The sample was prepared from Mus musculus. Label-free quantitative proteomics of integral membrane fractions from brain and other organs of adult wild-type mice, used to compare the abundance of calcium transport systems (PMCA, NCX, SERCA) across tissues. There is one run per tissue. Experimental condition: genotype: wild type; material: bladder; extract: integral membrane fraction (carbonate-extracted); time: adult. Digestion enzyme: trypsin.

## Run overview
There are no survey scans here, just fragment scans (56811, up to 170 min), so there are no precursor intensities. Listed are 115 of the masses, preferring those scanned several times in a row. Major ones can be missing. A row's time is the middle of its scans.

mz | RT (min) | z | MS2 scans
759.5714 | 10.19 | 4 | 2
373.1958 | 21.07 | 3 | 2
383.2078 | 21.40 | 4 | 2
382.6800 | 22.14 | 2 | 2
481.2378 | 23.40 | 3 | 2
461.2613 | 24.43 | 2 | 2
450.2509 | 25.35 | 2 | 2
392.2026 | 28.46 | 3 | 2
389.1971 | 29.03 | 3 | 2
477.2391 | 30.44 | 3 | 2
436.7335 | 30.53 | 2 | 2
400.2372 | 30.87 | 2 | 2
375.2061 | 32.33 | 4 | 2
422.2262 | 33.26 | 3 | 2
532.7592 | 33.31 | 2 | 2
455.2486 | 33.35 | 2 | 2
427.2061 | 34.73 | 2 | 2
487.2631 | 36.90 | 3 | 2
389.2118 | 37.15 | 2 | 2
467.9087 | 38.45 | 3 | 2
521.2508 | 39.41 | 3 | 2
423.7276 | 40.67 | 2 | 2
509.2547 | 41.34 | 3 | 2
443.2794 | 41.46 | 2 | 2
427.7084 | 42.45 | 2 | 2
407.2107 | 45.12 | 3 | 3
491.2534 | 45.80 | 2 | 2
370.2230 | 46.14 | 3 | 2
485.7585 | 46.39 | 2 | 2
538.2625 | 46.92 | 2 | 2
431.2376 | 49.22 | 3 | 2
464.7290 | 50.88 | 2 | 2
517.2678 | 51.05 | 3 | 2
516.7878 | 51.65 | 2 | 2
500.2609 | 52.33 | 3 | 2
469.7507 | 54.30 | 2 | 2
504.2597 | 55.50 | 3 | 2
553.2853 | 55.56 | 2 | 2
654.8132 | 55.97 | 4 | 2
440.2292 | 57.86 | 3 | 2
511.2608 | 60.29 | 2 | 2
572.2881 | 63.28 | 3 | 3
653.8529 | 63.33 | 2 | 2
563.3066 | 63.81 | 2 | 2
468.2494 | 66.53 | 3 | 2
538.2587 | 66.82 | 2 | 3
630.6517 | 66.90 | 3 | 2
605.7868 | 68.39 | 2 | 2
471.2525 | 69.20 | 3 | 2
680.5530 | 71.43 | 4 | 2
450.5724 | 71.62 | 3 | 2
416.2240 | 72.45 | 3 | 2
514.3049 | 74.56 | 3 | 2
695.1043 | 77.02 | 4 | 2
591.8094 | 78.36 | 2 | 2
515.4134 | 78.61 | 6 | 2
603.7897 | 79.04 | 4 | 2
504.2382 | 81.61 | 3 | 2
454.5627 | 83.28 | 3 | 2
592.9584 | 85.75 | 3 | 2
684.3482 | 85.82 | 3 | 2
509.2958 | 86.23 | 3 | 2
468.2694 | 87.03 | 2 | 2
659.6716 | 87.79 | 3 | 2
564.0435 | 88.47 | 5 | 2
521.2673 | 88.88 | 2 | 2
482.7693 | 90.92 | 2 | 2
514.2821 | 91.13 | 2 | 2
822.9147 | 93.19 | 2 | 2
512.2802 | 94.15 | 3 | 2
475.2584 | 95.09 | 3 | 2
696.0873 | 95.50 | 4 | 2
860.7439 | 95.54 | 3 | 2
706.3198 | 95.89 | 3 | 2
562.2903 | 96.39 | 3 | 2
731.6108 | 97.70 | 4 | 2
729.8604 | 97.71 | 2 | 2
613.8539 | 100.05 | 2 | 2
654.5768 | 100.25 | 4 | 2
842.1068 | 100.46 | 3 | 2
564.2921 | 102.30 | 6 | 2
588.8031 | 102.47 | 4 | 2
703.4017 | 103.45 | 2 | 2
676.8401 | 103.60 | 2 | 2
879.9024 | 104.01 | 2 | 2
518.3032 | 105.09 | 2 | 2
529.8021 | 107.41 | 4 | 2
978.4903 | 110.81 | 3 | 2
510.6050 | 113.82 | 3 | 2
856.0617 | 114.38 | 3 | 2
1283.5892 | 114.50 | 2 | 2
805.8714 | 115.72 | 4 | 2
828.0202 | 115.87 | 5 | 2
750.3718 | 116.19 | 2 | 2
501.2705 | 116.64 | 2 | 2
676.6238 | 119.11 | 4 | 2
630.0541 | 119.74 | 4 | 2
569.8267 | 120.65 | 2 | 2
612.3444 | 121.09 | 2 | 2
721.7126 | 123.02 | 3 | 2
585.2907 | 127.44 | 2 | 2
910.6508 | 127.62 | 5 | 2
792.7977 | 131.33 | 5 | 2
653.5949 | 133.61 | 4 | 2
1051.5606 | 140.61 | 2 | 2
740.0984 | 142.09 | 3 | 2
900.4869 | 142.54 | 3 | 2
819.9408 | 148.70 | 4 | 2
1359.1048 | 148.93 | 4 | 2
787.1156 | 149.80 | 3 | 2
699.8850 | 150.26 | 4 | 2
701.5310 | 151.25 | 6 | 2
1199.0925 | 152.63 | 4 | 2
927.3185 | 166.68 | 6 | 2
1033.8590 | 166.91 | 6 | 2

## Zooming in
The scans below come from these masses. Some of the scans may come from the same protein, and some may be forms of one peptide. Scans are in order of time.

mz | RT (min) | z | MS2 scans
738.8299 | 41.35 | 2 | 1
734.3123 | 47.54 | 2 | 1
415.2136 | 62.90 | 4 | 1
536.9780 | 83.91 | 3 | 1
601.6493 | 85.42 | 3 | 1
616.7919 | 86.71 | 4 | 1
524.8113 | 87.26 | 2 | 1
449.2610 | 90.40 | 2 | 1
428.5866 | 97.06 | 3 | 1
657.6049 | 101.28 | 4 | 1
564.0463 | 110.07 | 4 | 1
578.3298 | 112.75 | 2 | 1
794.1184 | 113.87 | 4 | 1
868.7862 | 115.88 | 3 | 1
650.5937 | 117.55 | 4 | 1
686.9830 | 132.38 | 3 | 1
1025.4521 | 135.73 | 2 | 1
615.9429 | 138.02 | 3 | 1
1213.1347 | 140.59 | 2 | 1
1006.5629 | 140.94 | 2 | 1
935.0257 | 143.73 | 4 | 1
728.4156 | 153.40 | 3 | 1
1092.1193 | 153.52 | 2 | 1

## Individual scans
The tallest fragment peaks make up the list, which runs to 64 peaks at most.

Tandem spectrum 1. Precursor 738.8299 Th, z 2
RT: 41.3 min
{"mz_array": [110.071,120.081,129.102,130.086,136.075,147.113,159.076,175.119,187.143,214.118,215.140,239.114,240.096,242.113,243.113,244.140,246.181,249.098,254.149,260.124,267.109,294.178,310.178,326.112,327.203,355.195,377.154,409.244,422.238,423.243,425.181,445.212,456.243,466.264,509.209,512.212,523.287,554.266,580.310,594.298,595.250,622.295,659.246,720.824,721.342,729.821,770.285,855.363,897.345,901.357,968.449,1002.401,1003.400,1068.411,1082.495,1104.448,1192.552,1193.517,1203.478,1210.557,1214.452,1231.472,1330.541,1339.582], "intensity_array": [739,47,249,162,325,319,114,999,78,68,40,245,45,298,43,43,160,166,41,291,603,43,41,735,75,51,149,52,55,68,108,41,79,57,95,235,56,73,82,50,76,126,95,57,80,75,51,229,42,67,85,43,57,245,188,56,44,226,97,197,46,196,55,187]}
Fragment assignments: 110.071 [H immonium] | 129.102 [y1-H2O] | 130.086 [y1-NH3] | 136.075 [Y immonium] | 147.113 [y1] | 239.114 [a2] | 246.181 [y2] | 249.098 [b2-H2O] | 267.109 [b2] | 377.154 [b3-H2O] | 409.244 [y3] | 466.264 [y4] | 509.209 [b4] | 523.287 [y5] | 580.310 [y6] | 594.298 [a5] | 622.295 [b5] | 729.821 [parent-H2O²⁺] | 855.363 [y8] | 897.345 [b7] | 968.449 [y9] | 1068.411 [b10] | 1082.495 [y10] | 1192.552 [y11-H2O] | 1193.517 [y11-NH3] | 1203.478 [a11] | 1210.557 [y11] | 1214.452 [b11-NH3] | 1231.472 [b11] | 1330.541 [b12] | 1339.582 [y12]
Candidates: {"HEQNIDC[Carbamidomethyl]GGGYVK": 0.99}

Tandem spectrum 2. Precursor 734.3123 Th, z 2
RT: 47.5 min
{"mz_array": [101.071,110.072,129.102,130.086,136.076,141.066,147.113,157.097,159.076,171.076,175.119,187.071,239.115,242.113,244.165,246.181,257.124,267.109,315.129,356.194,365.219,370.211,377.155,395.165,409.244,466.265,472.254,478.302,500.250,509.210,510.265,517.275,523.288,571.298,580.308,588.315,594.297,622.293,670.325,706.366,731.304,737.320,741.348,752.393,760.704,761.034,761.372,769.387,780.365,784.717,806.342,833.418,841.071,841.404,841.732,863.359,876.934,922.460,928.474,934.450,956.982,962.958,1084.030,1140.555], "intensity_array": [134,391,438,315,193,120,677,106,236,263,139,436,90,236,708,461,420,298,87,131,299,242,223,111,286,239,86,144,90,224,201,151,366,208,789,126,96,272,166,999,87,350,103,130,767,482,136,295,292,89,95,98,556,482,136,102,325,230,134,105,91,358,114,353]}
Compared with scan 1, the neutral mass is about 9.04 Da lighter. Shared peaks include that scan's b4, b5, y1, y2, y3, y4, y5 and y6.
Fragment assignments: 101.071 [Q immonium] | 110.072 [H immonium] | 129.102 [y1-H2O] | 130.086 [y1-NH3] | 136.076 [Y immonium] | 147.113 [y1] | 239.115 [a2] | 246.181 [y2] | 267.109 [b2] | 356.194 [int QNI] | 377.155 [b3-H2O] | 395.165 [b3] | 409.244 [y3] | 466.265 [y4] | 509.210 [b4] | 523.288 [y5] | 580.308 [y6] | 594.297 [a5] | 622.293 [b5] | 731.304 [y7] | 737.320 [b6]
Candidates: {"HEQNIDC[Trioxidation]GGGYVK": 0.90}

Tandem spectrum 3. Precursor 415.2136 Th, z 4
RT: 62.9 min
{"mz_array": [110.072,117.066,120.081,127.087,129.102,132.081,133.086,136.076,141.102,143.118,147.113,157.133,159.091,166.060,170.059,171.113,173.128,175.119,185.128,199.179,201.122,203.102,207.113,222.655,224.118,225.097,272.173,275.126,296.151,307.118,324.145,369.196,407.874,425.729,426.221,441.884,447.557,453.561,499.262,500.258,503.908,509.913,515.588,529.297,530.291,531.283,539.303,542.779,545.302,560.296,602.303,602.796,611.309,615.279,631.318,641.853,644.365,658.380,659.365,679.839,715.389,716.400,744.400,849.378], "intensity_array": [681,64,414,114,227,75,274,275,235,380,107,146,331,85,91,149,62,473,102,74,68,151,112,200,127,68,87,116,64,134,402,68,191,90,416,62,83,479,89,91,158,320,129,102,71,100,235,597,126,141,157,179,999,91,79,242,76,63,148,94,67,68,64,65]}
Fragment assignments: 110.072 [H immonium] | 117.066 [a2] | 136.076 [Y immonium] | 175.119 [y1] | 369.196 [y3] | 426.221 [y4] | 539.303 [y5] | 631.318 [int PDRYV] | 641.853 [y11²⁺] | 744.400 [int PDRYVI]
Candidates: {"GSTEPDRYVILGGHR isolated at M+1": 0.60}

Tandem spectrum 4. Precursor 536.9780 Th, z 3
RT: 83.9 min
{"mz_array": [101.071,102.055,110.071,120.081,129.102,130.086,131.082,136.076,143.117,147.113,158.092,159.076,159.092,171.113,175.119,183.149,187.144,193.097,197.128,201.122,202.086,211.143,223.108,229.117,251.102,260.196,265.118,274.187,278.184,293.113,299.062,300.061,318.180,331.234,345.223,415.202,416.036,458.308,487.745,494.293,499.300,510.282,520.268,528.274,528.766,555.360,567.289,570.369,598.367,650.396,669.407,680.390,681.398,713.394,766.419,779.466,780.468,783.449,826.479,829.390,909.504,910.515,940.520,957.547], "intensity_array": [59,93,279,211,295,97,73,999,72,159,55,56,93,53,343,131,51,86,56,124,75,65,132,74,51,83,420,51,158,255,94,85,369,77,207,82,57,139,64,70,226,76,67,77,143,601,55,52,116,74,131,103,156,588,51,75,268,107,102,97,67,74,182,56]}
Fragment assignments: 101.071 [Q immonium] | 158.092 [y1-NH3] | 175.119 [y1] | 274.187 [y2] | 278.184 [y5²⁺] | 345.223 [y3] | 458.308 [y4] | 499.300 [b4] | 555.360 [y5] | 570.369 [a5] | 598.367 [b5] | 669.407 [y6] | 713.394 [b6] | 766.419 [y7-NH3] | 783.449 [y7] | 826.479 [b7] | 940.520 [b8]
Candidates: {"RLTQVDLNNPIAVR": 0.99}

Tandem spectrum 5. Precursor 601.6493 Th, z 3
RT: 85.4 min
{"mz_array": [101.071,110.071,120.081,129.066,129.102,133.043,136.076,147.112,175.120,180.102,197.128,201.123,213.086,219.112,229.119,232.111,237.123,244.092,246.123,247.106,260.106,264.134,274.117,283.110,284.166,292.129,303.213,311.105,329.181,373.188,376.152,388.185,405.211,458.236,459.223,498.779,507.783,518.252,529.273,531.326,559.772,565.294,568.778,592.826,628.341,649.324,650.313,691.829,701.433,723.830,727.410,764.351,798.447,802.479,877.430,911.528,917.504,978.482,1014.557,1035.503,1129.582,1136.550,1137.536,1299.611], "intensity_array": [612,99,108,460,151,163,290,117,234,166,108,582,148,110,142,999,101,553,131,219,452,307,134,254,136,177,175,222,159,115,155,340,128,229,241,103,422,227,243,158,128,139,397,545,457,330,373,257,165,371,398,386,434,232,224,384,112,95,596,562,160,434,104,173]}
Fragment assignments: 129.102 [y1-H2O] | 133.043 [a1] | 147.112 [y1] | 232.111 [a2] | 260.106 [b2] | 303.213 [y2] | 373.188 [b3] | 498.779 [y9-H2O²⁺] | 507.783 [y9²⁺] | 531.326 [y4] | 565.294 [y10²⁺] | 701.433 [y6] | 802.479 [y7] | 917.504 [y8] | 1014.557 [y9] | 1129.582 [y10]
Candidates: {"C[Carbamidomethyl]VLTTVDPDTGIIDRK": 0.99}
Looks chimeric with: GADIM[Oxidation]YTGTLDC[Carbamidomethyl]WRK [z=3] - 129.066 [b2] | 244.092 [b3] | 649.324 [y4] | 764.351 [y5] | 877.430 [y6] | 978.482 [y7] | 1035.503 [y8] | 1136.550 [y9] | 1299.611 [y10]

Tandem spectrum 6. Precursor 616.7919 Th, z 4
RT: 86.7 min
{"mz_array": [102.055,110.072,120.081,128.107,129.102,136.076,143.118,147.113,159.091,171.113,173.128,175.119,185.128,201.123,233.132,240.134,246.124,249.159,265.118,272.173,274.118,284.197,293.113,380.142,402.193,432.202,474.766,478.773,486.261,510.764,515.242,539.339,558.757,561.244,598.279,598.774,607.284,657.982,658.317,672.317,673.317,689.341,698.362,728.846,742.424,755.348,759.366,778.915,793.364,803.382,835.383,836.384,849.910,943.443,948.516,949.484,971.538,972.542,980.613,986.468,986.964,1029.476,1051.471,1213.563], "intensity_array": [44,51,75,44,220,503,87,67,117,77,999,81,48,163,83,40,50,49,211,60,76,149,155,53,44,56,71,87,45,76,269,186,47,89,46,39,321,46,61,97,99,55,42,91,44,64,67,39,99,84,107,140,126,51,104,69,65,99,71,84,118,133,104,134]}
Fragment assignments: 102.055 [E immonium] | 136.076 [Y immonium] | 159.091 [W immonium] | 173.128 [a2] | 175.119 [y1] | 201.123 [b2] | 246.124 [int SW-CO] | 265.118 [int YE-CO] | 272.173 [y2] | 274.118 [int SW] | 293.113 [int YE] | 380.142 [int YES] | 402.193 [y6²⁺] | 432.202 [y3] | 515.242 [y8²⁺] | 558.757 [y9²⁺] | 561.244 [y4] | 598.279 [y10-H2O²⁺] | 598.774 [y10-NH3²⁺] | 607.284 [y10²⁺] | 657.982 [y16³⁺] | 658.317 [y16³⁺ iso1] | 672.317 [y5-NH3] | 689.341 [y5] | 728.846 [y12²⁺] | 755.348 [y18³⁺] | 793.364 [y13²⁺] | 803.382 [y6] | 849.910 [y14²⁺] | 943.443 [b16-H2O²⁺] | 986.468 [y16²⁺] | 986.964 [y16²⁺ iso1] | 1029.476 [y8] | 1213.563 [y10]
Candidates: {"SLYESWLEKDPSPENKEC[Carbamidomethyl]PR": 0.99}

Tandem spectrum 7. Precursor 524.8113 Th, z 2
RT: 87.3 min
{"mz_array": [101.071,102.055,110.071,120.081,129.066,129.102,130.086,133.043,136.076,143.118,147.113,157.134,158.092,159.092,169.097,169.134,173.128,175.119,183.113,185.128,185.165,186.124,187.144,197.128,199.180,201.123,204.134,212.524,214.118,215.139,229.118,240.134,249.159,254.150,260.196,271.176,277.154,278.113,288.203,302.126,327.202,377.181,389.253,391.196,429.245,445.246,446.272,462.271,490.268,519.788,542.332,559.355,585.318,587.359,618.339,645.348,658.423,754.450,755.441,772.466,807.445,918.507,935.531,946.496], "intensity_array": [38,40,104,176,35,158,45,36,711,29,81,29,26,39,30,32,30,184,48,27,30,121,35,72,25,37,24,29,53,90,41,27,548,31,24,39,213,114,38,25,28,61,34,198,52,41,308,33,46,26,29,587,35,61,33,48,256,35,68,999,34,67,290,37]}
Fragment assignments: 136.076 [Y immonium] | 158.092 [y1-NH3] | 175.119 [y1] | 186.124 [int NV-CO] | 187.144 [int TI-CO] | 197.128 [int TI-H2O] | 214.118 [int NV] | 215.139 [int TI] | 249.159 [a2] | 271.176 [y2-NH3] | 277.154 [b2] | 278.113 [int YN] | 288.203 [y2] | 327.202 [int NVI] | 377.181 [int YNV] | 389.253 [y3] | 391.196 [b3] | 429.245 [y4-NH3] | 446.272 [y4] | 462.271 [a4] | 490.268 [b4] | 542.332 [y5-NH3] | 559.355 [y5] | 658.423 [y6] | 754.450 [y7-H2O] | 755.441 [y7-NH3] | 772.466 [y7] | 918.507 [y8-NH3] | 935.531 [y8]
Candidates: {"IYNVIGTIR": 0.99}

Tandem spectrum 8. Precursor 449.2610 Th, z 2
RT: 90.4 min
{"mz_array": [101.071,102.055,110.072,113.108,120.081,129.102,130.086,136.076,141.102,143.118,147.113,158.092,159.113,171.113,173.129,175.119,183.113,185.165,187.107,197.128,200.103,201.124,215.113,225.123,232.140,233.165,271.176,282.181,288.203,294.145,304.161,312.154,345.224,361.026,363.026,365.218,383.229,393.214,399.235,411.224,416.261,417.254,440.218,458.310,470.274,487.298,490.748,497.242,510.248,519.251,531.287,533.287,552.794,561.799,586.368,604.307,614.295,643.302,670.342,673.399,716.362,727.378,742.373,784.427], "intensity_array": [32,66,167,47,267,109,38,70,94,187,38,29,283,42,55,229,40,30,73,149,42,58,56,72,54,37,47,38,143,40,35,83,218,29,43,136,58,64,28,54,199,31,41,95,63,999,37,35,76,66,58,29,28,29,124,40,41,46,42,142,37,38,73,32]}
Fragment assignments: 101.071 [Q immonium] | 143.118 [int VA-CO] | 158.092 [y1-NH3] | 159.113 [int SV-CO] | 171.113 [int VA] | 173.129 [int LS-CO] | 175.119 [y1] | 183.113 [int LS-H2O] | 187.107 [int SV] | 197.128 [a2] | 200.103 [int AQ] | 201.124 [int LS] | 225.123 [b2] | 271.176 [y2-NH3] | 288.203 [y2] | 294.145 [b3-H2O] | 312.154 [b3] | 383.229 [a4] | 393.214 [b4-H2O] | 399.235 [y3-NH3] | 411.224 [b4] | 416.261 [y3] | 470.274 [y4-NH3] | 487.298 [y4] | 586.368 [y5] | 673.399 [y6]
Candidates: {"[Gln->pyro-Glu]-QLSVAQLR": 0.99}

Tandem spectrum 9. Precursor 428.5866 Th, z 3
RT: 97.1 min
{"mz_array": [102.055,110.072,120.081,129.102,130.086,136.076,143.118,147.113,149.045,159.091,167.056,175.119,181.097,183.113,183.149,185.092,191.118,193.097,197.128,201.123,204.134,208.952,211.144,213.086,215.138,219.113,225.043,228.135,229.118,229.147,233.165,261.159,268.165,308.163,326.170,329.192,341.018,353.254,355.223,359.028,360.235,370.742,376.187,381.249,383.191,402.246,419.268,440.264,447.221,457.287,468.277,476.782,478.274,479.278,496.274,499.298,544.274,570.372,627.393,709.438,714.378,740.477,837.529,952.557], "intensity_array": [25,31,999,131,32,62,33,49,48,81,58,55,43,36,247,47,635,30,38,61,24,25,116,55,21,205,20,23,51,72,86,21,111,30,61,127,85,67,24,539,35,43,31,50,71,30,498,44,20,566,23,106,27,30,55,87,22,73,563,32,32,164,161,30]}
Fragment assignments: 120.081 [F immonium] | 129.102 [y1-H2O] | 130.086 [y1-NH3] | 147.113 [y1] | 183.149 [int PL-CO] | 185.092 [int DP-CO] | 191.118 [a2] | 201.123 [int ID-CO] | 211.144 [int PL] | 213.086 [int DP] | 219.113 [b2] | 229.118 [int ID] | 229.147 [y4²⁺] | 233.165 [int FI-CO] | 261.159 [int FI] | 268.165 [int PLG] | 326.170 [int IDP] | 360.235 [y3] | 370.742 [y7²⁺] | 376.187 [int FID] | 381.249 [int PLGL] | 383.191 [int DPLG] | 419.268 [y8²⁺] | 440.264 [y4-NH3] | 447.221 [b4] | 457.287 [y4] | 476.782 [y9²⁺] | 544.274 [b5] | 570.372 [y5] | 627.393 [y6] | 714.378 [b7] | 740.477 [y7] | 837.529 [y8] | 952.557 [y9]
Candidates: {"AFIDPLGLPGRK": 0.99}

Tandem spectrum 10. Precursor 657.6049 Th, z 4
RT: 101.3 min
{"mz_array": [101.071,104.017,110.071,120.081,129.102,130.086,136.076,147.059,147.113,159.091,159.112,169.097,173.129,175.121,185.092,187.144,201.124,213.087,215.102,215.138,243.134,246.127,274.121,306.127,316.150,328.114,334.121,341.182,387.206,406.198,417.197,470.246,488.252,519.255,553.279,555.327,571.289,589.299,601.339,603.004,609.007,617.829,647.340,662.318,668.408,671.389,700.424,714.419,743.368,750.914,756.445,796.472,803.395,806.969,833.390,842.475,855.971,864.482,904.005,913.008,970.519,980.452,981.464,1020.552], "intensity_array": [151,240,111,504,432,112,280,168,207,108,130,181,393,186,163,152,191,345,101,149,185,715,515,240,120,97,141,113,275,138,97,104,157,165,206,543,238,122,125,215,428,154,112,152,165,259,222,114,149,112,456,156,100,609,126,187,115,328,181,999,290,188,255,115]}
Fragment assignments: 129.102 [y1-H2O] | 130.086 [y1-NH3] | 147.059 [a1] | 147.113 [y1] | 173.129 [int TV-CO] | 185.092 [int DP-CO] | 187.144 [int LT-CO] | 201.124 [int TV] | 213.087 [int DP] | 215.102 [int VD] | 215.138 [int LT] | 243.134 [int LE] | 246.127 [a2] | 274.121 [b2] | 316.150 [int TVD] | 328.114 [int DPD] | 387.206 [b3] | 417.197 [int TTVD] | 470.246 [b4-H2O] | 488.252 [b4] | 571.289 [b5-H2O] | 589.299 [b5] | 609.007 [y16³⁺] | 671.389 [y11²⁺] | 700.424 [y6] | 756.445 [y13²⁺] | 803.395 [b7] | 806.969 [y14²⁺] | 855.971 [y15-NH3²⁺] | 864.482 [y15²⁺] | 904.005 [y16-H2O²⁺] | 913.008 [y16²⁺] | 970.519 [y17²⁺]
Candidates: {"C[Propionamide]VLTTVDPDTGIIDRKEPLETLK": 0.75}

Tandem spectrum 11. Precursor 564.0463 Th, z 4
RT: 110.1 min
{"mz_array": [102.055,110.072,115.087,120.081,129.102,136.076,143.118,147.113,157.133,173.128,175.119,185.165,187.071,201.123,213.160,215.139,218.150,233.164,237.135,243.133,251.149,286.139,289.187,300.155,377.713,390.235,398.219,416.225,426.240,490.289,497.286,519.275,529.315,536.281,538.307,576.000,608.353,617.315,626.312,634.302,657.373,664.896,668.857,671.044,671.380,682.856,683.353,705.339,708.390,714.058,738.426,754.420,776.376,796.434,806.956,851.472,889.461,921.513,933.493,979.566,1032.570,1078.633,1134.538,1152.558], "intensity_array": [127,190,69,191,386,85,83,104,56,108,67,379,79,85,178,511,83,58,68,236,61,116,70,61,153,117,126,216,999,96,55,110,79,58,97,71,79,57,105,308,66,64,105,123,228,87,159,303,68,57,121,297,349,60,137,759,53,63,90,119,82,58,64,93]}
Fragment assignments: 102.055 [E immonium] | 110.072 [H immonium] | 129.102 [y1-H2O] | 147.113 [y1] | 185.165 [a2] | 201.123 [y2-NH3] | 213.160 [b2] | 218.150 [y2] | 289.187 [y3] | 390.235 [y4] | 519.275 [y5] | 536.281 [y11-H2O²⁺] | 617.315 [b11-H2O²⁺] | 626.312 [b11²⁺] | 634.302 [y6] | 682.856 [b12²⁺] | 705.339 [y7] | 776.376 [y8] | 889.461 [y9]
Candidates: {"VLEELHKAEDSLLAADETAAK": 0.99}
Looks chimeric with: IEGLDIHFIHVKPPQLPSGR [z=4] - 175.119 [y1] | 243.133 [b2] | 300.155 [b3] | 416.225 [y4] | 754.420 [y7] | 851.472 [y8] | 979.566 [y9] | 1078.633 [y10]

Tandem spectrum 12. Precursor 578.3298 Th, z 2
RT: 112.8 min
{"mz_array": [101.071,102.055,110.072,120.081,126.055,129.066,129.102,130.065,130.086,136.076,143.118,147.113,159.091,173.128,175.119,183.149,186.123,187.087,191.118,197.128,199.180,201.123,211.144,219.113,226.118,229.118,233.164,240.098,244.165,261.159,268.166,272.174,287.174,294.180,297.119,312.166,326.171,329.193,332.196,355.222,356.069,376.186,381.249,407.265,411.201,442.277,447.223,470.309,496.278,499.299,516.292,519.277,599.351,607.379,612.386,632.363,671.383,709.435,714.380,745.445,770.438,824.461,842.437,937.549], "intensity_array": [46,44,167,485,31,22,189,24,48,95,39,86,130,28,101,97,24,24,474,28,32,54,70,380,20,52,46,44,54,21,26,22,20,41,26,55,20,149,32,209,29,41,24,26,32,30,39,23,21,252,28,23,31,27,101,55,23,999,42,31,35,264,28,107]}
Relative to scan 9, this peptide measures about 128.09 Da lighter. Recurring here: that scan's b2, b4 and b7. Moved by the same mass: that scan's y4 to 329.193 (y3 here), y5 to 442.277 (y4 here), y6 to 499.299 (y5 here), y7 to 612.386 (y6 here), y8 to 709.435 (y7 here).
Fragment assignments: 120.081 [F immonium] | 175.119 [y1] | 183.149 [int PL-CO] | 191.118 [a2] | 201.123 [int ID-CO] | 211.144 [int PL] | 219.113 [b2] | 229.118 [int ID] | 233.164 [int FI-CO] | 261.159 [int FI] | 268.166 [int PLG] | 312.166 [y3-NH3] | 326.171 [int IDP] | 329.193 [y3] | 332.196 [b3] | 355.222 [y7²⁺] | 376.186 [int FID] | 381.249 [int PLGL] | 442.277 [y4] | 447.223 [b4] | 499.299 [y5] | 612.386 [y6] | 709.435 [y7] | 714.380 [b7] | 824.461 [y8] | 937.549 [y9]
Candidates: {"AFIDPLGLPGR": 0.99}

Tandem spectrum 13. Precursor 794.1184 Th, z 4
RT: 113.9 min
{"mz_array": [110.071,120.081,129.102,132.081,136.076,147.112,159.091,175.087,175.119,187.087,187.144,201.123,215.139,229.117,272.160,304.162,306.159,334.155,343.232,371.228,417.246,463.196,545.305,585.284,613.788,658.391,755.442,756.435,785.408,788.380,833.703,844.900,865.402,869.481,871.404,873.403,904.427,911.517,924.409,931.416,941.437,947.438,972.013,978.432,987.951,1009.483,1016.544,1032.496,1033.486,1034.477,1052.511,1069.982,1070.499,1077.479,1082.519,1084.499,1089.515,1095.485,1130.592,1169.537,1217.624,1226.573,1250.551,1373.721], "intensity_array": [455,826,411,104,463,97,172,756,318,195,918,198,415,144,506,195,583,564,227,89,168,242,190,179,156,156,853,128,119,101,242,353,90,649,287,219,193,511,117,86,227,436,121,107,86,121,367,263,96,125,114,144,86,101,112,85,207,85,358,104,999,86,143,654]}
Fragment assignments: 110.071 [H immonium] | 120.081 [F immonium] | 136.076 [Y immonium] | 159.091 [W immonium] | 175.119 [y1] | 304.162 [y2] | 306.159 [a2] | 334.155 [b2] | 417.246 [y3] | 463.196 [b3] | 545.305 [y4] | 613.788 [y10²⁺] | 658.391 [y5] | 833.703 [y22³⁺] | 871.404 [y23³⁺] | 873.403 [y15²⁺] | 904.427 [y24³⁺] | 947.438 [y25³⁺] | 1032.496 [y8] | 1084.499 [y19²⁺] | 1089.515 [y9] | 1226.573 [y10]
Candidates: {"FWEVISDEHGIDPTGTYHGD[Carbamidomethyl]SDLQLER": 0.25, "FWEVISDEHGIDPTGTYHGDSD[Carbamidomethyl]LQLER": 0.25, "FWEVISDEHGIDPTGTYH[Carbamidomethyl]GDSDLQLER": 0.05, "FWEVISDEH[Carbamidomethyl]GIDPTGTYHGDSDLQLER": 0.05}
The peaks do not settle the modification site.

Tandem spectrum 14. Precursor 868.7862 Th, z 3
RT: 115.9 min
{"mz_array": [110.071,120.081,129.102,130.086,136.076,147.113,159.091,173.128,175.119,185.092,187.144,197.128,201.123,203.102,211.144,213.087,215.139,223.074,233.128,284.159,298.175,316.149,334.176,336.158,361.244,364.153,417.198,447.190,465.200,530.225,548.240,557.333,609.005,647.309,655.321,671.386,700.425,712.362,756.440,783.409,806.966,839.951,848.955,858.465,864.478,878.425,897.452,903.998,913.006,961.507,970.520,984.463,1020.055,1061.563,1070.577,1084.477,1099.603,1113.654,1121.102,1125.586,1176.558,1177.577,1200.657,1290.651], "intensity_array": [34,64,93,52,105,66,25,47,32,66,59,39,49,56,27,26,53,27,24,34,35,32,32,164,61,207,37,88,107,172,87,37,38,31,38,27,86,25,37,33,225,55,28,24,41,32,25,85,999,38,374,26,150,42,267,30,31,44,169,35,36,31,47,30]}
Fragment assignments: 129.102 [y1-H2O] | 130.086 [y1-NH3] | 147.113 [y1] | 173.128 [int TV-CO] | 185.092 [int DP-CO] | 187.144 [int LT-CO] | 197.128 [int LT-H2O] | 201.123 [int TV] | 203.102 [int TT] | 211.144 [int PL] | 213.087 [int DP] | 215.139 [int LT] | 223.074 [a2] | 316.149 [int TVD] | 336.158 [a3] | 361.244 [y3] | 364.153 [b3] | 417.198 [int TTVD] | 447.190 [b4-H2O] | 465.200 [b4] | 548.240 [b5-H2O] | 557.333 [y9²⁺] | 647.309 [b6-H2O] | 671.386 [y11²⁺] | 700.425 [y6] | 756.440 [y13²⁺] | 806.966 [y14²⁺] | 864.478 [y15²⁺] | 903.998 [y16-H2O²⁺] | 913.006 [y16²⁺] | 961.507 [y17-H2O²⁺] | 970.520 [y17²⁺] | 1020.055 [y18²⁺] | 1061.563 [y19-H2O²⁺] | 1070.577 [y19²⁺] | 1113.654 [y9] | 1121.102 [y20²⁺]
Candidates: {"C[Trioxidation]VLTTVDPDTGIIDRKEPLETLK": 0.85}

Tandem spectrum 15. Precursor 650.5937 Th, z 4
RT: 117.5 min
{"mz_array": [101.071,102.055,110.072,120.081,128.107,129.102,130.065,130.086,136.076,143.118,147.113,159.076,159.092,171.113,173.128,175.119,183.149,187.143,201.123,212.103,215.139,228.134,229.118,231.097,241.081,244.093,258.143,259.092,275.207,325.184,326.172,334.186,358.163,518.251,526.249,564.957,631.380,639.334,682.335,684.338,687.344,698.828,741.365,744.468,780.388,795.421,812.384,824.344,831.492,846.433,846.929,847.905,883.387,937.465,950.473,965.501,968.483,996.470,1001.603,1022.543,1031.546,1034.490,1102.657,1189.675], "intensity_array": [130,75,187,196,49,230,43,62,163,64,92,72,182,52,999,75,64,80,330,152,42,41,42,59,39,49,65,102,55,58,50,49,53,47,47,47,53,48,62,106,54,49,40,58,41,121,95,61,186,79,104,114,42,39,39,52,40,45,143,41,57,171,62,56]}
Fragment assignments: 102.055 [E immonium] | 110.072 [H immonium] | 136.076 [Y immonium] | 175.119 [y1] | 183.149 [a2] | 639.334 [b6] | 684.338 [y12²⁺] | 795.421 [b8] | 824.344 [y7] | 846.433 [y15²⁺] | 846.929 [y15²⁺ iso1] | 1034.490 [y9]
Candidates: {"LPVEEAVGIPNIPVHPIGYNDAER": 0.90}

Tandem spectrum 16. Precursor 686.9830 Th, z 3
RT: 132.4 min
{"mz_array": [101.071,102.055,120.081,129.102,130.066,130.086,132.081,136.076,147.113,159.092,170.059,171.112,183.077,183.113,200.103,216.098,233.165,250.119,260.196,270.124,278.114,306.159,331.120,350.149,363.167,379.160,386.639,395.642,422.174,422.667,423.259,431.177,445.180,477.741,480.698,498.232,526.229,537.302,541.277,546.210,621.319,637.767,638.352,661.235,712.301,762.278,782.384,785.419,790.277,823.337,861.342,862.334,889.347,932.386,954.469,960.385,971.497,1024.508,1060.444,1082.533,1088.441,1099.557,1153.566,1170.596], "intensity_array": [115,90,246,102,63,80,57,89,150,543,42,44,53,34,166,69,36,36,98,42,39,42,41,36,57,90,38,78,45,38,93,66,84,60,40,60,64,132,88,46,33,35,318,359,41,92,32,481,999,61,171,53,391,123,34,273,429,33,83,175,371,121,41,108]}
Fragment assignments: 101.071 [Q immonium] | 102.055 [E immonium] | 120.081 [F immonium] | 129.102 [y1-H2O] | 130.086 [y1-NH3] | 136.076 [Y immonium] | 147.113 [y1] | 159.092 [W immonium] | 171.112 [int VA] | 200.103 [int AQ] | 216.098 [int TN] | 250.119 [int NY-CO] | 260.196 [y2] | 278.114 [int NY] | 331.120 [b6²⁺] | 363.167 [int FTN] | 379.160 [int TNY] | 386.639 [b7-H2O²⁺] | 395.642 [b7²⁺] | 423.259 [y3] | 445.180 [b8²⁺] | 477.741 [y7-NH3²⁺] | 480.698 [b9²⁺] | 526.229 [int FTNY] | 537.302 [y4] | 541.277 [y8-H2O²⁺] | 546.210 [b5] | 621.319 [y5-NH3] | 637.767 [b11²⁺] | 638.352 [y5] | 661.235 [b6] | 762.278 [a7] | 785.419 [y6] | 790.277 [b7] | 889.347 [b8] | 932.386 [a9] | 954.469 [y7-NH3] | 960.385 [b9] | 971.497 [y7] | 1060.444 [a10] | 1082.533 [y8-NH3] | 1088.441 [b10] | 1099.557 [y8] | 1153.566 [y9-NH3] | 1170.596 [y9]
Candidates: {"GRDC[Carbamidomethyl]GDEVAQWFTNYLK": 0.99}

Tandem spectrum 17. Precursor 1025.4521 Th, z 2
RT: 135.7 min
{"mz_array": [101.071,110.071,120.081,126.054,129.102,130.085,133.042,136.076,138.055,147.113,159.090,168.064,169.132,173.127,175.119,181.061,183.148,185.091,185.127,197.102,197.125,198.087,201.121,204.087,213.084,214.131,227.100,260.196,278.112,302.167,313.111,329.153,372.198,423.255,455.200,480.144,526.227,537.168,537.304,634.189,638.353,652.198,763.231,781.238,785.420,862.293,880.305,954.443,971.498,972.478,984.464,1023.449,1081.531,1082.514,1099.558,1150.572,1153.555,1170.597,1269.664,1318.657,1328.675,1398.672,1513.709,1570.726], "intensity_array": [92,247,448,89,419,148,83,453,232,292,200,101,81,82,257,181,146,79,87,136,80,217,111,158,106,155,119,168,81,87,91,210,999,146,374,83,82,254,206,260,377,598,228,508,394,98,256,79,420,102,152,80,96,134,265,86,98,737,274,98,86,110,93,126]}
Compared with scan 16, the neutral mass is about 9.04 Da lighter. The peaks in common include that scan's y2, y3, y4, y5, y6, y7, y8 and y9. Shifted by that mass: scan 16's b5 to 537.168, b6 to 652.198, b7 to 781.238, b8 to 880.305.
Fragment assignments: 101.071 [Q immonium] | 120.081 [F immonium] | 129.102 [y1-H2O] | 130.085 [y1-NH3] | 136.076 [Y immonium] | 147.113 [y1] | 159.090 [W immonium] | 197.102 [b2-NH3] | 214.131 [b2] | 260.196 [y2] | 278.112 [int NY] | 329.153 [b3] | 423.255 [y3] | 480.144 [b4] | 526.227 [int FTNY] | 537.168 [b5] | 537.304 [y4] | 634.189 [b6-H2O] | 638.353 [y5] | 652.198 [b6] | 763.231 [b7-H2O] | 781.238 [b7] | 785.420 [y6] | 862.293 [b8-H2O] | 880.305 [b8] | 971.498 [y7] | 1081.531 [y8-H2O] | 1082.514 [y8-NH3] | 1099.558 [y8] | 1153.555 [y9-NH3] | 1170.597 [y9] | 1269.664 [y10] | 1513.709 [y12] | 1570.726 [y13]
Candidates: {"GRDC[Trioxidation]GDEVAQWFTNYLK": 0.90}

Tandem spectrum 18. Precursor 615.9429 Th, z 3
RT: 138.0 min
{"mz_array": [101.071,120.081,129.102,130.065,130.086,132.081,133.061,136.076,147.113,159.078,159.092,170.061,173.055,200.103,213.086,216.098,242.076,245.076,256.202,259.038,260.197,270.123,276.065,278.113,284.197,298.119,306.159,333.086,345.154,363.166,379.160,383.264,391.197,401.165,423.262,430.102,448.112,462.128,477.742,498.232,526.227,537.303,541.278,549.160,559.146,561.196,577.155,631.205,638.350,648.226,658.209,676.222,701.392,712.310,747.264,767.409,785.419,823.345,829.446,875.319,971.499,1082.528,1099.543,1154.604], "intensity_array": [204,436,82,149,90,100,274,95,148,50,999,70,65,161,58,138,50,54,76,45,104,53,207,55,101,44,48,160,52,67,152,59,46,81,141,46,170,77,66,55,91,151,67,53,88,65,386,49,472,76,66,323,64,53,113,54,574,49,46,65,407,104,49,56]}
Compared with scan 16, this peptide measures about 213.12 Da lighter. Recurring here: scan 16's y1, y2, y3, y4, y5, y6 and y7. Moved by the same mass: that scan's b5 to 333.086 (b3 here), b6 to 448.112 (b4 here), b7 to 577.155 (b5 here), b8 to 676.222 (b6 here), b9 to 747.264 (b7 here).
Fragment assignments: 101.071 [Q immonium] | 120.081 [F immonium] | 129.102 [y1-H2O] | 130.086 [y1-NH3] | 136.076 [Y immonium] | 147.113 [y1] | 159.092 [W immonium] | 173.055 [int GD] | 200.103 [int AQ] | 216.098 [int TN] | 245.076 [int DE] | 260.197 [y2] | 276.065 [b2] | 278.113 [int NY] | 333.086 [b3] | 345.154 [int FTN-H2O] | 363.166 [int FTN] | 379.160 [int TNY] | 391.197 [int NYL] | 401.165 [int GDEV] | 423.262 [y3] | 430.102 [b4-H2O] | 448.112 [b4] | 462.128 [int C[Carbamidomethyl]GDE] | 477.742 [y7-NH3²⁺] | 526.227 [int FTNY] | 537.303 [y4] | 541.278 [y8-H2O²⁺] | 549.160 [a5] | 559.146 [b5-H2O] | 577.155 [b5] | 638.350 [y5] | 648.226 [a6] | 658.209 [b6-H2O] | 676.222 [b6] | 747.264 [b7] | 767.409 [y6-H2O] | 785.419 [y6] | 875.319 [b8] | 971.499 [y7] | 1082.528 [y8-NH3]
Candidates: {"DC[Carbamidomethyl]GDEVAQWFTNYLK": 0.99}

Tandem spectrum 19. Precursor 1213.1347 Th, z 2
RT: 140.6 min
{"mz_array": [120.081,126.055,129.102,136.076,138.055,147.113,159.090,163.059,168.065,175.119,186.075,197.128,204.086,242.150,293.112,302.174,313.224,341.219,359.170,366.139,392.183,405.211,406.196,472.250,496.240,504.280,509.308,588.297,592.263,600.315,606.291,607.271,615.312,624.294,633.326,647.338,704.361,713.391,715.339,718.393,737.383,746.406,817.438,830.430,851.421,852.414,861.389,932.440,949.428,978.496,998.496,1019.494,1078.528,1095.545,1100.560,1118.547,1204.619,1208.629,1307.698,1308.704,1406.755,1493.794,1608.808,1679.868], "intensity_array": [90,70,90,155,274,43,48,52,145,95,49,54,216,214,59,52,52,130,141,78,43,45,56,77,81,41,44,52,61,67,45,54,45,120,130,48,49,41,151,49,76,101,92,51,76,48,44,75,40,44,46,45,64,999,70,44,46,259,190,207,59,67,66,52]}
Fragment assignments: 120.081 [F immonium] | 129.102 [y1-H2O] | 136.076 [Y immonium] | 147.113 [y1] | 242.150 [b3] | 293.112 [int YE] | 313.224 [a4] | 341.219 [b4] | 359.170 [int PFN] | 392.183 [int VYE] | 406.196 [int YEL] | 496.240 [y4] | 504.280 [b5] | 600.315 [int PFNIQ] | 606.291 [y5-H2O] | 607.271 [y5-NH3] | 615.312 [b6-H2O] | 624.294 [y5] | 633.326 [b6] | 715.339 [int PFNIQD] | 737.383 [y6] | 746.406 [b7] | 817.438 [b8] | 851.421 [y7] | 998.496 [y8] | 1019.494 [b10] | 1078.528 [y9-NH3] | 1095.545 [y9] | 1100.560 [b11-H2O] | 1204.619 [parent-NH3²⁺] | 1208.629 [y10] | 1307.698 [y11] | 1308.704 [y11 iso1] | 1406.755 [y12] | 1493.794 [y13] | 1608.808 [y14] | 1679.868 [y15]
Candidates: {"GALVYELADSVVIPFNIQDYAK": 0.99}

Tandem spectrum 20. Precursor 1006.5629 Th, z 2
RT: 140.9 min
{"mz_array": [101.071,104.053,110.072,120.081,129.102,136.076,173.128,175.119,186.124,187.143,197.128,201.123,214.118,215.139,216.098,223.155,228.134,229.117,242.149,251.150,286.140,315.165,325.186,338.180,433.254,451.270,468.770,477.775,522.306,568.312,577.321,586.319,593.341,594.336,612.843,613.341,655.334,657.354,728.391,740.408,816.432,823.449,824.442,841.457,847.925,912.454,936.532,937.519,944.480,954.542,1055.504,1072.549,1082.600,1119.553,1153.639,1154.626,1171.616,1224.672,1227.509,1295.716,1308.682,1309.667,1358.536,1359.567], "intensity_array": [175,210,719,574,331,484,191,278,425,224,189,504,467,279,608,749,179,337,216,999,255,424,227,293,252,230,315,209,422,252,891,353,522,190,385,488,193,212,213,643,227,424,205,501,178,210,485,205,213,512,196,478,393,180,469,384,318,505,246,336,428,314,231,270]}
Fragment assignments: 101.071 [Q immonium] | 110.072 [H immonium] | 120.081 [F immonium] | 173.128 [int IS-CO] | 186.124 [int NV-CO] | 187.143 [int TI-CO] | 197.128 [int TI-H2O] | 201.123 [int IS] | 214.118 [int NV] | 215.139 [int TI] | 216.098 [int TN] | 223.155 [a2] | 242.149 [int IQ] | 251.150 [b2] | 315.165 [int TNV] | 338.180 [b3] | 433.254 [b4-H2O] | 451.270 [b4] | 522.306 [b5] | 568.312 [b11-H2O²⁺] | 577.321 [b11²⁺] | 593.341 [b6] | 612.843 [b12²⁺] | 613.341 [b12²⁺ iso1] | 740.408 [b7] | 823.449 [b8-H2O] | 841.457 [b8] | 936.532 [b9-H2O] | 954.542 [b9] | 1082.600 [b10] | 1153.639 [b11] | 1224.672 [b12] | 1295.716 [b13]
Candidates: {"HISIAAFTIQAAAGTLTNVL": 0.99}

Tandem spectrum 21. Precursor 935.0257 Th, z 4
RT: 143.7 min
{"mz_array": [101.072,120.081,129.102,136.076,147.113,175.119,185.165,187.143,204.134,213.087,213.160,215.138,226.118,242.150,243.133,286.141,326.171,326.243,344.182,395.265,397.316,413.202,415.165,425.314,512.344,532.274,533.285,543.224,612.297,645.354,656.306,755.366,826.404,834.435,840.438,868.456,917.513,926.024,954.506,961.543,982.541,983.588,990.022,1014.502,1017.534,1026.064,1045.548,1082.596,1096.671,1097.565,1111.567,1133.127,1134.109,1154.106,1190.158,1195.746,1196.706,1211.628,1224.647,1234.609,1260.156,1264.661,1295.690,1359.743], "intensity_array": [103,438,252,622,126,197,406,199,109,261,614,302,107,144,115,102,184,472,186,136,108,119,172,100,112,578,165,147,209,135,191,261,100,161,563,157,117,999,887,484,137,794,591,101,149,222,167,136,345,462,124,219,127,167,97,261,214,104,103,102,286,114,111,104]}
Fragment assignments: 101.072 [Q immonium] | 129.102 [y1-H2O] | 136.076 [Y immonium] | 147.113 [y1] | 185.165 [a2] | 187.143 [int IT-CO] | 213.160 [b2] | 215.138 [int IT] | 226.118 [int APG] | 242.150 [int QI] | 243.133 [int LE] | 326.171 [int TLE-H2O] | 326.243 [b3] | 344.182 [int TLE] | 397.316 [a4] | 415.165 [int PGME] | 425.314 [b4] | 512.344 [b5] | 532.274 [y5] | 543.224 [int PGMEQ] | 645.354 [y6] | 656.306 [int PGMEQI] | 917.513 [y17-NH3²⁺] | 926.024 [y17²⁺] | 961.543 [y18²⁺] | 983.588 [y9] | 1026.064 [y19²⁺] | 1082.596 [y20²⁺] | 1096.671 [y10] | 1133.127 [y21²⁺] | 1195.746 [y11] | 1359.743 [b12]
Candidates: {"LVLVSITLENNYLTLEAPGMEQIVLPIKLPSSNK": 0.99}

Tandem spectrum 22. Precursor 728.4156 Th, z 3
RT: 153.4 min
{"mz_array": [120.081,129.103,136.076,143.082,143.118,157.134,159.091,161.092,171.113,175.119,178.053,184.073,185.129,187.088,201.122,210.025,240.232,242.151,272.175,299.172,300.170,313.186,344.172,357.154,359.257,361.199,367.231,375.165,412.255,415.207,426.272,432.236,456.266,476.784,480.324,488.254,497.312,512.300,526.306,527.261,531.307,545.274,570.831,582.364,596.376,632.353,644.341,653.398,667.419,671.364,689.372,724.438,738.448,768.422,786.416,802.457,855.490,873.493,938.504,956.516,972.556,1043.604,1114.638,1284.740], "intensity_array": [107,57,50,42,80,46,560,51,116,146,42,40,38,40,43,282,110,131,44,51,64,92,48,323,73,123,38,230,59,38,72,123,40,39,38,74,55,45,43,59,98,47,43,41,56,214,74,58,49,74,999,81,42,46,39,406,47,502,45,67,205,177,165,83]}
Fragment assignments: 143.082 [int AA] | 143.118 [int LG-CO] | 157.134 [int AL-CO] | 159.091 [W immonium] | 161.092 [a2] | 171.113 [int LG] | 175.119 [y1] | 185.129 [int AL] | 201.122 [int TV] | 242.151 [int VAA] | 272.175 [int WL-CO] | 299.172 [int GVAA] | 300.170 [int WL] | 313.186 [int AALG] | 344.172 [y2-NH3] | 357.154 [b3-H2O] | 361.199 [y2] | 375.165 [b3] | 415.207 [y3-NH3] | 432.236 [y3] | 488.254 [b4] | 527.261 [b5-H2O] | 531.307 [y4] | 545.274 [b5] | 632.353 [y5] | 644.341 [b6] | 671.364 [y6-H2O] | 689.372 [y6] | 786.416 [b8] | 802.457 [y7] | 855.490 [y8-H2O] | 873.493 [y8] | 938.504 [b10-H2O] | 956.516 [b10] | 972.556 [y9] | 1043.604 [y10] | 1114.638 [y11] | 1284.740 [y13]
Candidates: {"STWLGVAALGLAAVALGTVAWR": 0.99}

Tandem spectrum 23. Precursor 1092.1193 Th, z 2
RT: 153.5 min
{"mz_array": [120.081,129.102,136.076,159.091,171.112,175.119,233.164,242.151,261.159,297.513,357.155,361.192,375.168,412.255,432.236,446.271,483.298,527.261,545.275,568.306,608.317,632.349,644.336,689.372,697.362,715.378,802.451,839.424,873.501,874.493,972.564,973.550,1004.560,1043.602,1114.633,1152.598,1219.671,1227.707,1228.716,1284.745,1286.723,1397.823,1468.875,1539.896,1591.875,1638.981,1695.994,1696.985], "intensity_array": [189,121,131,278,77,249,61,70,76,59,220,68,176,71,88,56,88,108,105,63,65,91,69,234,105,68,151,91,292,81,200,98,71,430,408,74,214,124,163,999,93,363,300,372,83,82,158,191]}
The same neutral mass as scan 22, at another charge and at about the same time. The peaks in common include scan 22's y5, y6, y7, y8, y9, y10, y11 and y13.
Fragment assignments: 159.091 [W immonium] | 171.112 [int LG] | 175.119 [y1] | 242.151 [int VAA] | 357.155 [b3-H2O] | 361.192 [y2] | 375.168 [b3] | 432.236 [y3] | 527.261 [b5-H2O] | 545.275 [b5] | 632.349 [y5] | 644.336 [b6] | 689.372 [y6] | 697.362 [b7-H2O] | 715.378 [b7] | 802.451 [y7] | 873.501 [y8] | 972.564 [y9] | 1043.602 [y10] | 1114.633 [y11] | 1227.707 [y12] | 1228.716 [y12 iso1] | 1284.745 [y13] | 1397.823 [y14] | 1468.875 [y15] | 1539.896 [y16] | 1638.981 [y17] | 1695.994 [y18] | 1696.985 [y18 iso1]
Candidates: {"STWLGVAALGLAAVALGTVAWR": 0.99}

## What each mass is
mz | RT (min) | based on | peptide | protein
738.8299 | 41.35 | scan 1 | HEQNIDC[Carbamidomethyl]GGGYVK | Calr
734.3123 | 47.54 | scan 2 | HEQNIDC[Trioxidation]GGGYVK | Calr
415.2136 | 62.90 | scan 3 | GSTEPDRYVILGGHR isolated at M+1 (uncertain) | Naalad2, if the peptide is right
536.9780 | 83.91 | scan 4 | RLTQVDLNNPIAVR | Naalad2
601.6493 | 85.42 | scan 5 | C[Carbamidomethyl]VLTTVDPDTGIIDRK | Mtarc2
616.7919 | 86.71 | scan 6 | SLYESWLEKDPSPENKEC[Carbamidomethyl]PR | Naalad2
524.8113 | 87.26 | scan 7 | IYNVIGTIR | Naalad2
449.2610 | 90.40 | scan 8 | [Gln->pyro-Glu]-QLSVAQLR | Naalad2
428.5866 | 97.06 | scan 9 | AFIDPLGLPGRK | Naalad2
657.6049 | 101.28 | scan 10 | C[Propionamide]VLTTVDPDTGIIDRKEPLETLK (uncertain) | Mtarc2, if the peptide is right
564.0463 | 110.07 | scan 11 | VLEELHKAEDSLLAADETAAK | Tpm1
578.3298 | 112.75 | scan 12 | AFIDPLGLPGR | Naalad2 (or a close relative)
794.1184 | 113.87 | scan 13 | FWEVISDEHGIDPTGTYHGD[Carbamidomethyl]SDLQLER (only a guess) | Tubb4b (or a close relative), if the peptide is right
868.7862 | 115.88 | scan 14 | C[Trioxidation]VLTTVDPDTGIIDRKEPLETLK | Mtarc2
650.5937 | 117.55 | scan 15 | LPVEEAVGIPNIPVHPIGYNDAER | Naalad2
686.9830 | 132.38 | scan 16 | GRDC[Carbamidomethyl]GDEVAQWFTNYLK | Mtarc2
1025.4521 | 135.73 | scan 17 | GRDC[Trioxidation]GDEVAQWFTNYLK | Mtarc2
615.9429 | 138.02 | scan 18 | DC[Carbamidomethyl]GDEVAQWFTNYLK | Mtarc2
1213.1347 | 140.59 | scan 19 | GALVYELADSVVIPFNIQDYAK | Naalad2
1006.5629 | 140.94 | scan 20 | HISIAAFTIQAAAGTLTNVL | Naalad2
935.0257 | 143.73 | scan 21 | LVLVSITLENNYLTLEAPGMEQIVLPIKLPSSNK | Mtarc2
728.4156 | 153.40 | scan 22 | STWLGVAALGLAAVALGTVAWR | Mtarc2 (or a close relative)
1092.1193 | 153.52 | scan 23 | STWLGVAALGLAAVALGTVAWR | Mtarc2 (or a close relative)

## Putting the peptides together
- Scans 4, 6, 7, 8, 9, 12, 15, 19 and 20: 9 peptides of N-acetylated-alpha-linked acidic dipeptidase 2 (Naalad2, Q9CZR2). These scans cover residues 271-294, 345-353, 482-501, 563-592, 639-652, 664-675 and 721-740 of its 740 residues. 1 of the peptides could also come from a close relative. Scan 3 may belong here too.
- Scans 5, 14, 16, 17, 18, 21, 22 and 23: 6 peptides of Mitochondrial amidoxime reducing component 2 (Mtarc2, Q922Q1). These scans cover residues 20-41, 111-144, 157-173 and 274-296 of its 338 residues. 1 of the peptides could also come from a close relative. Scan 10 may belong here too.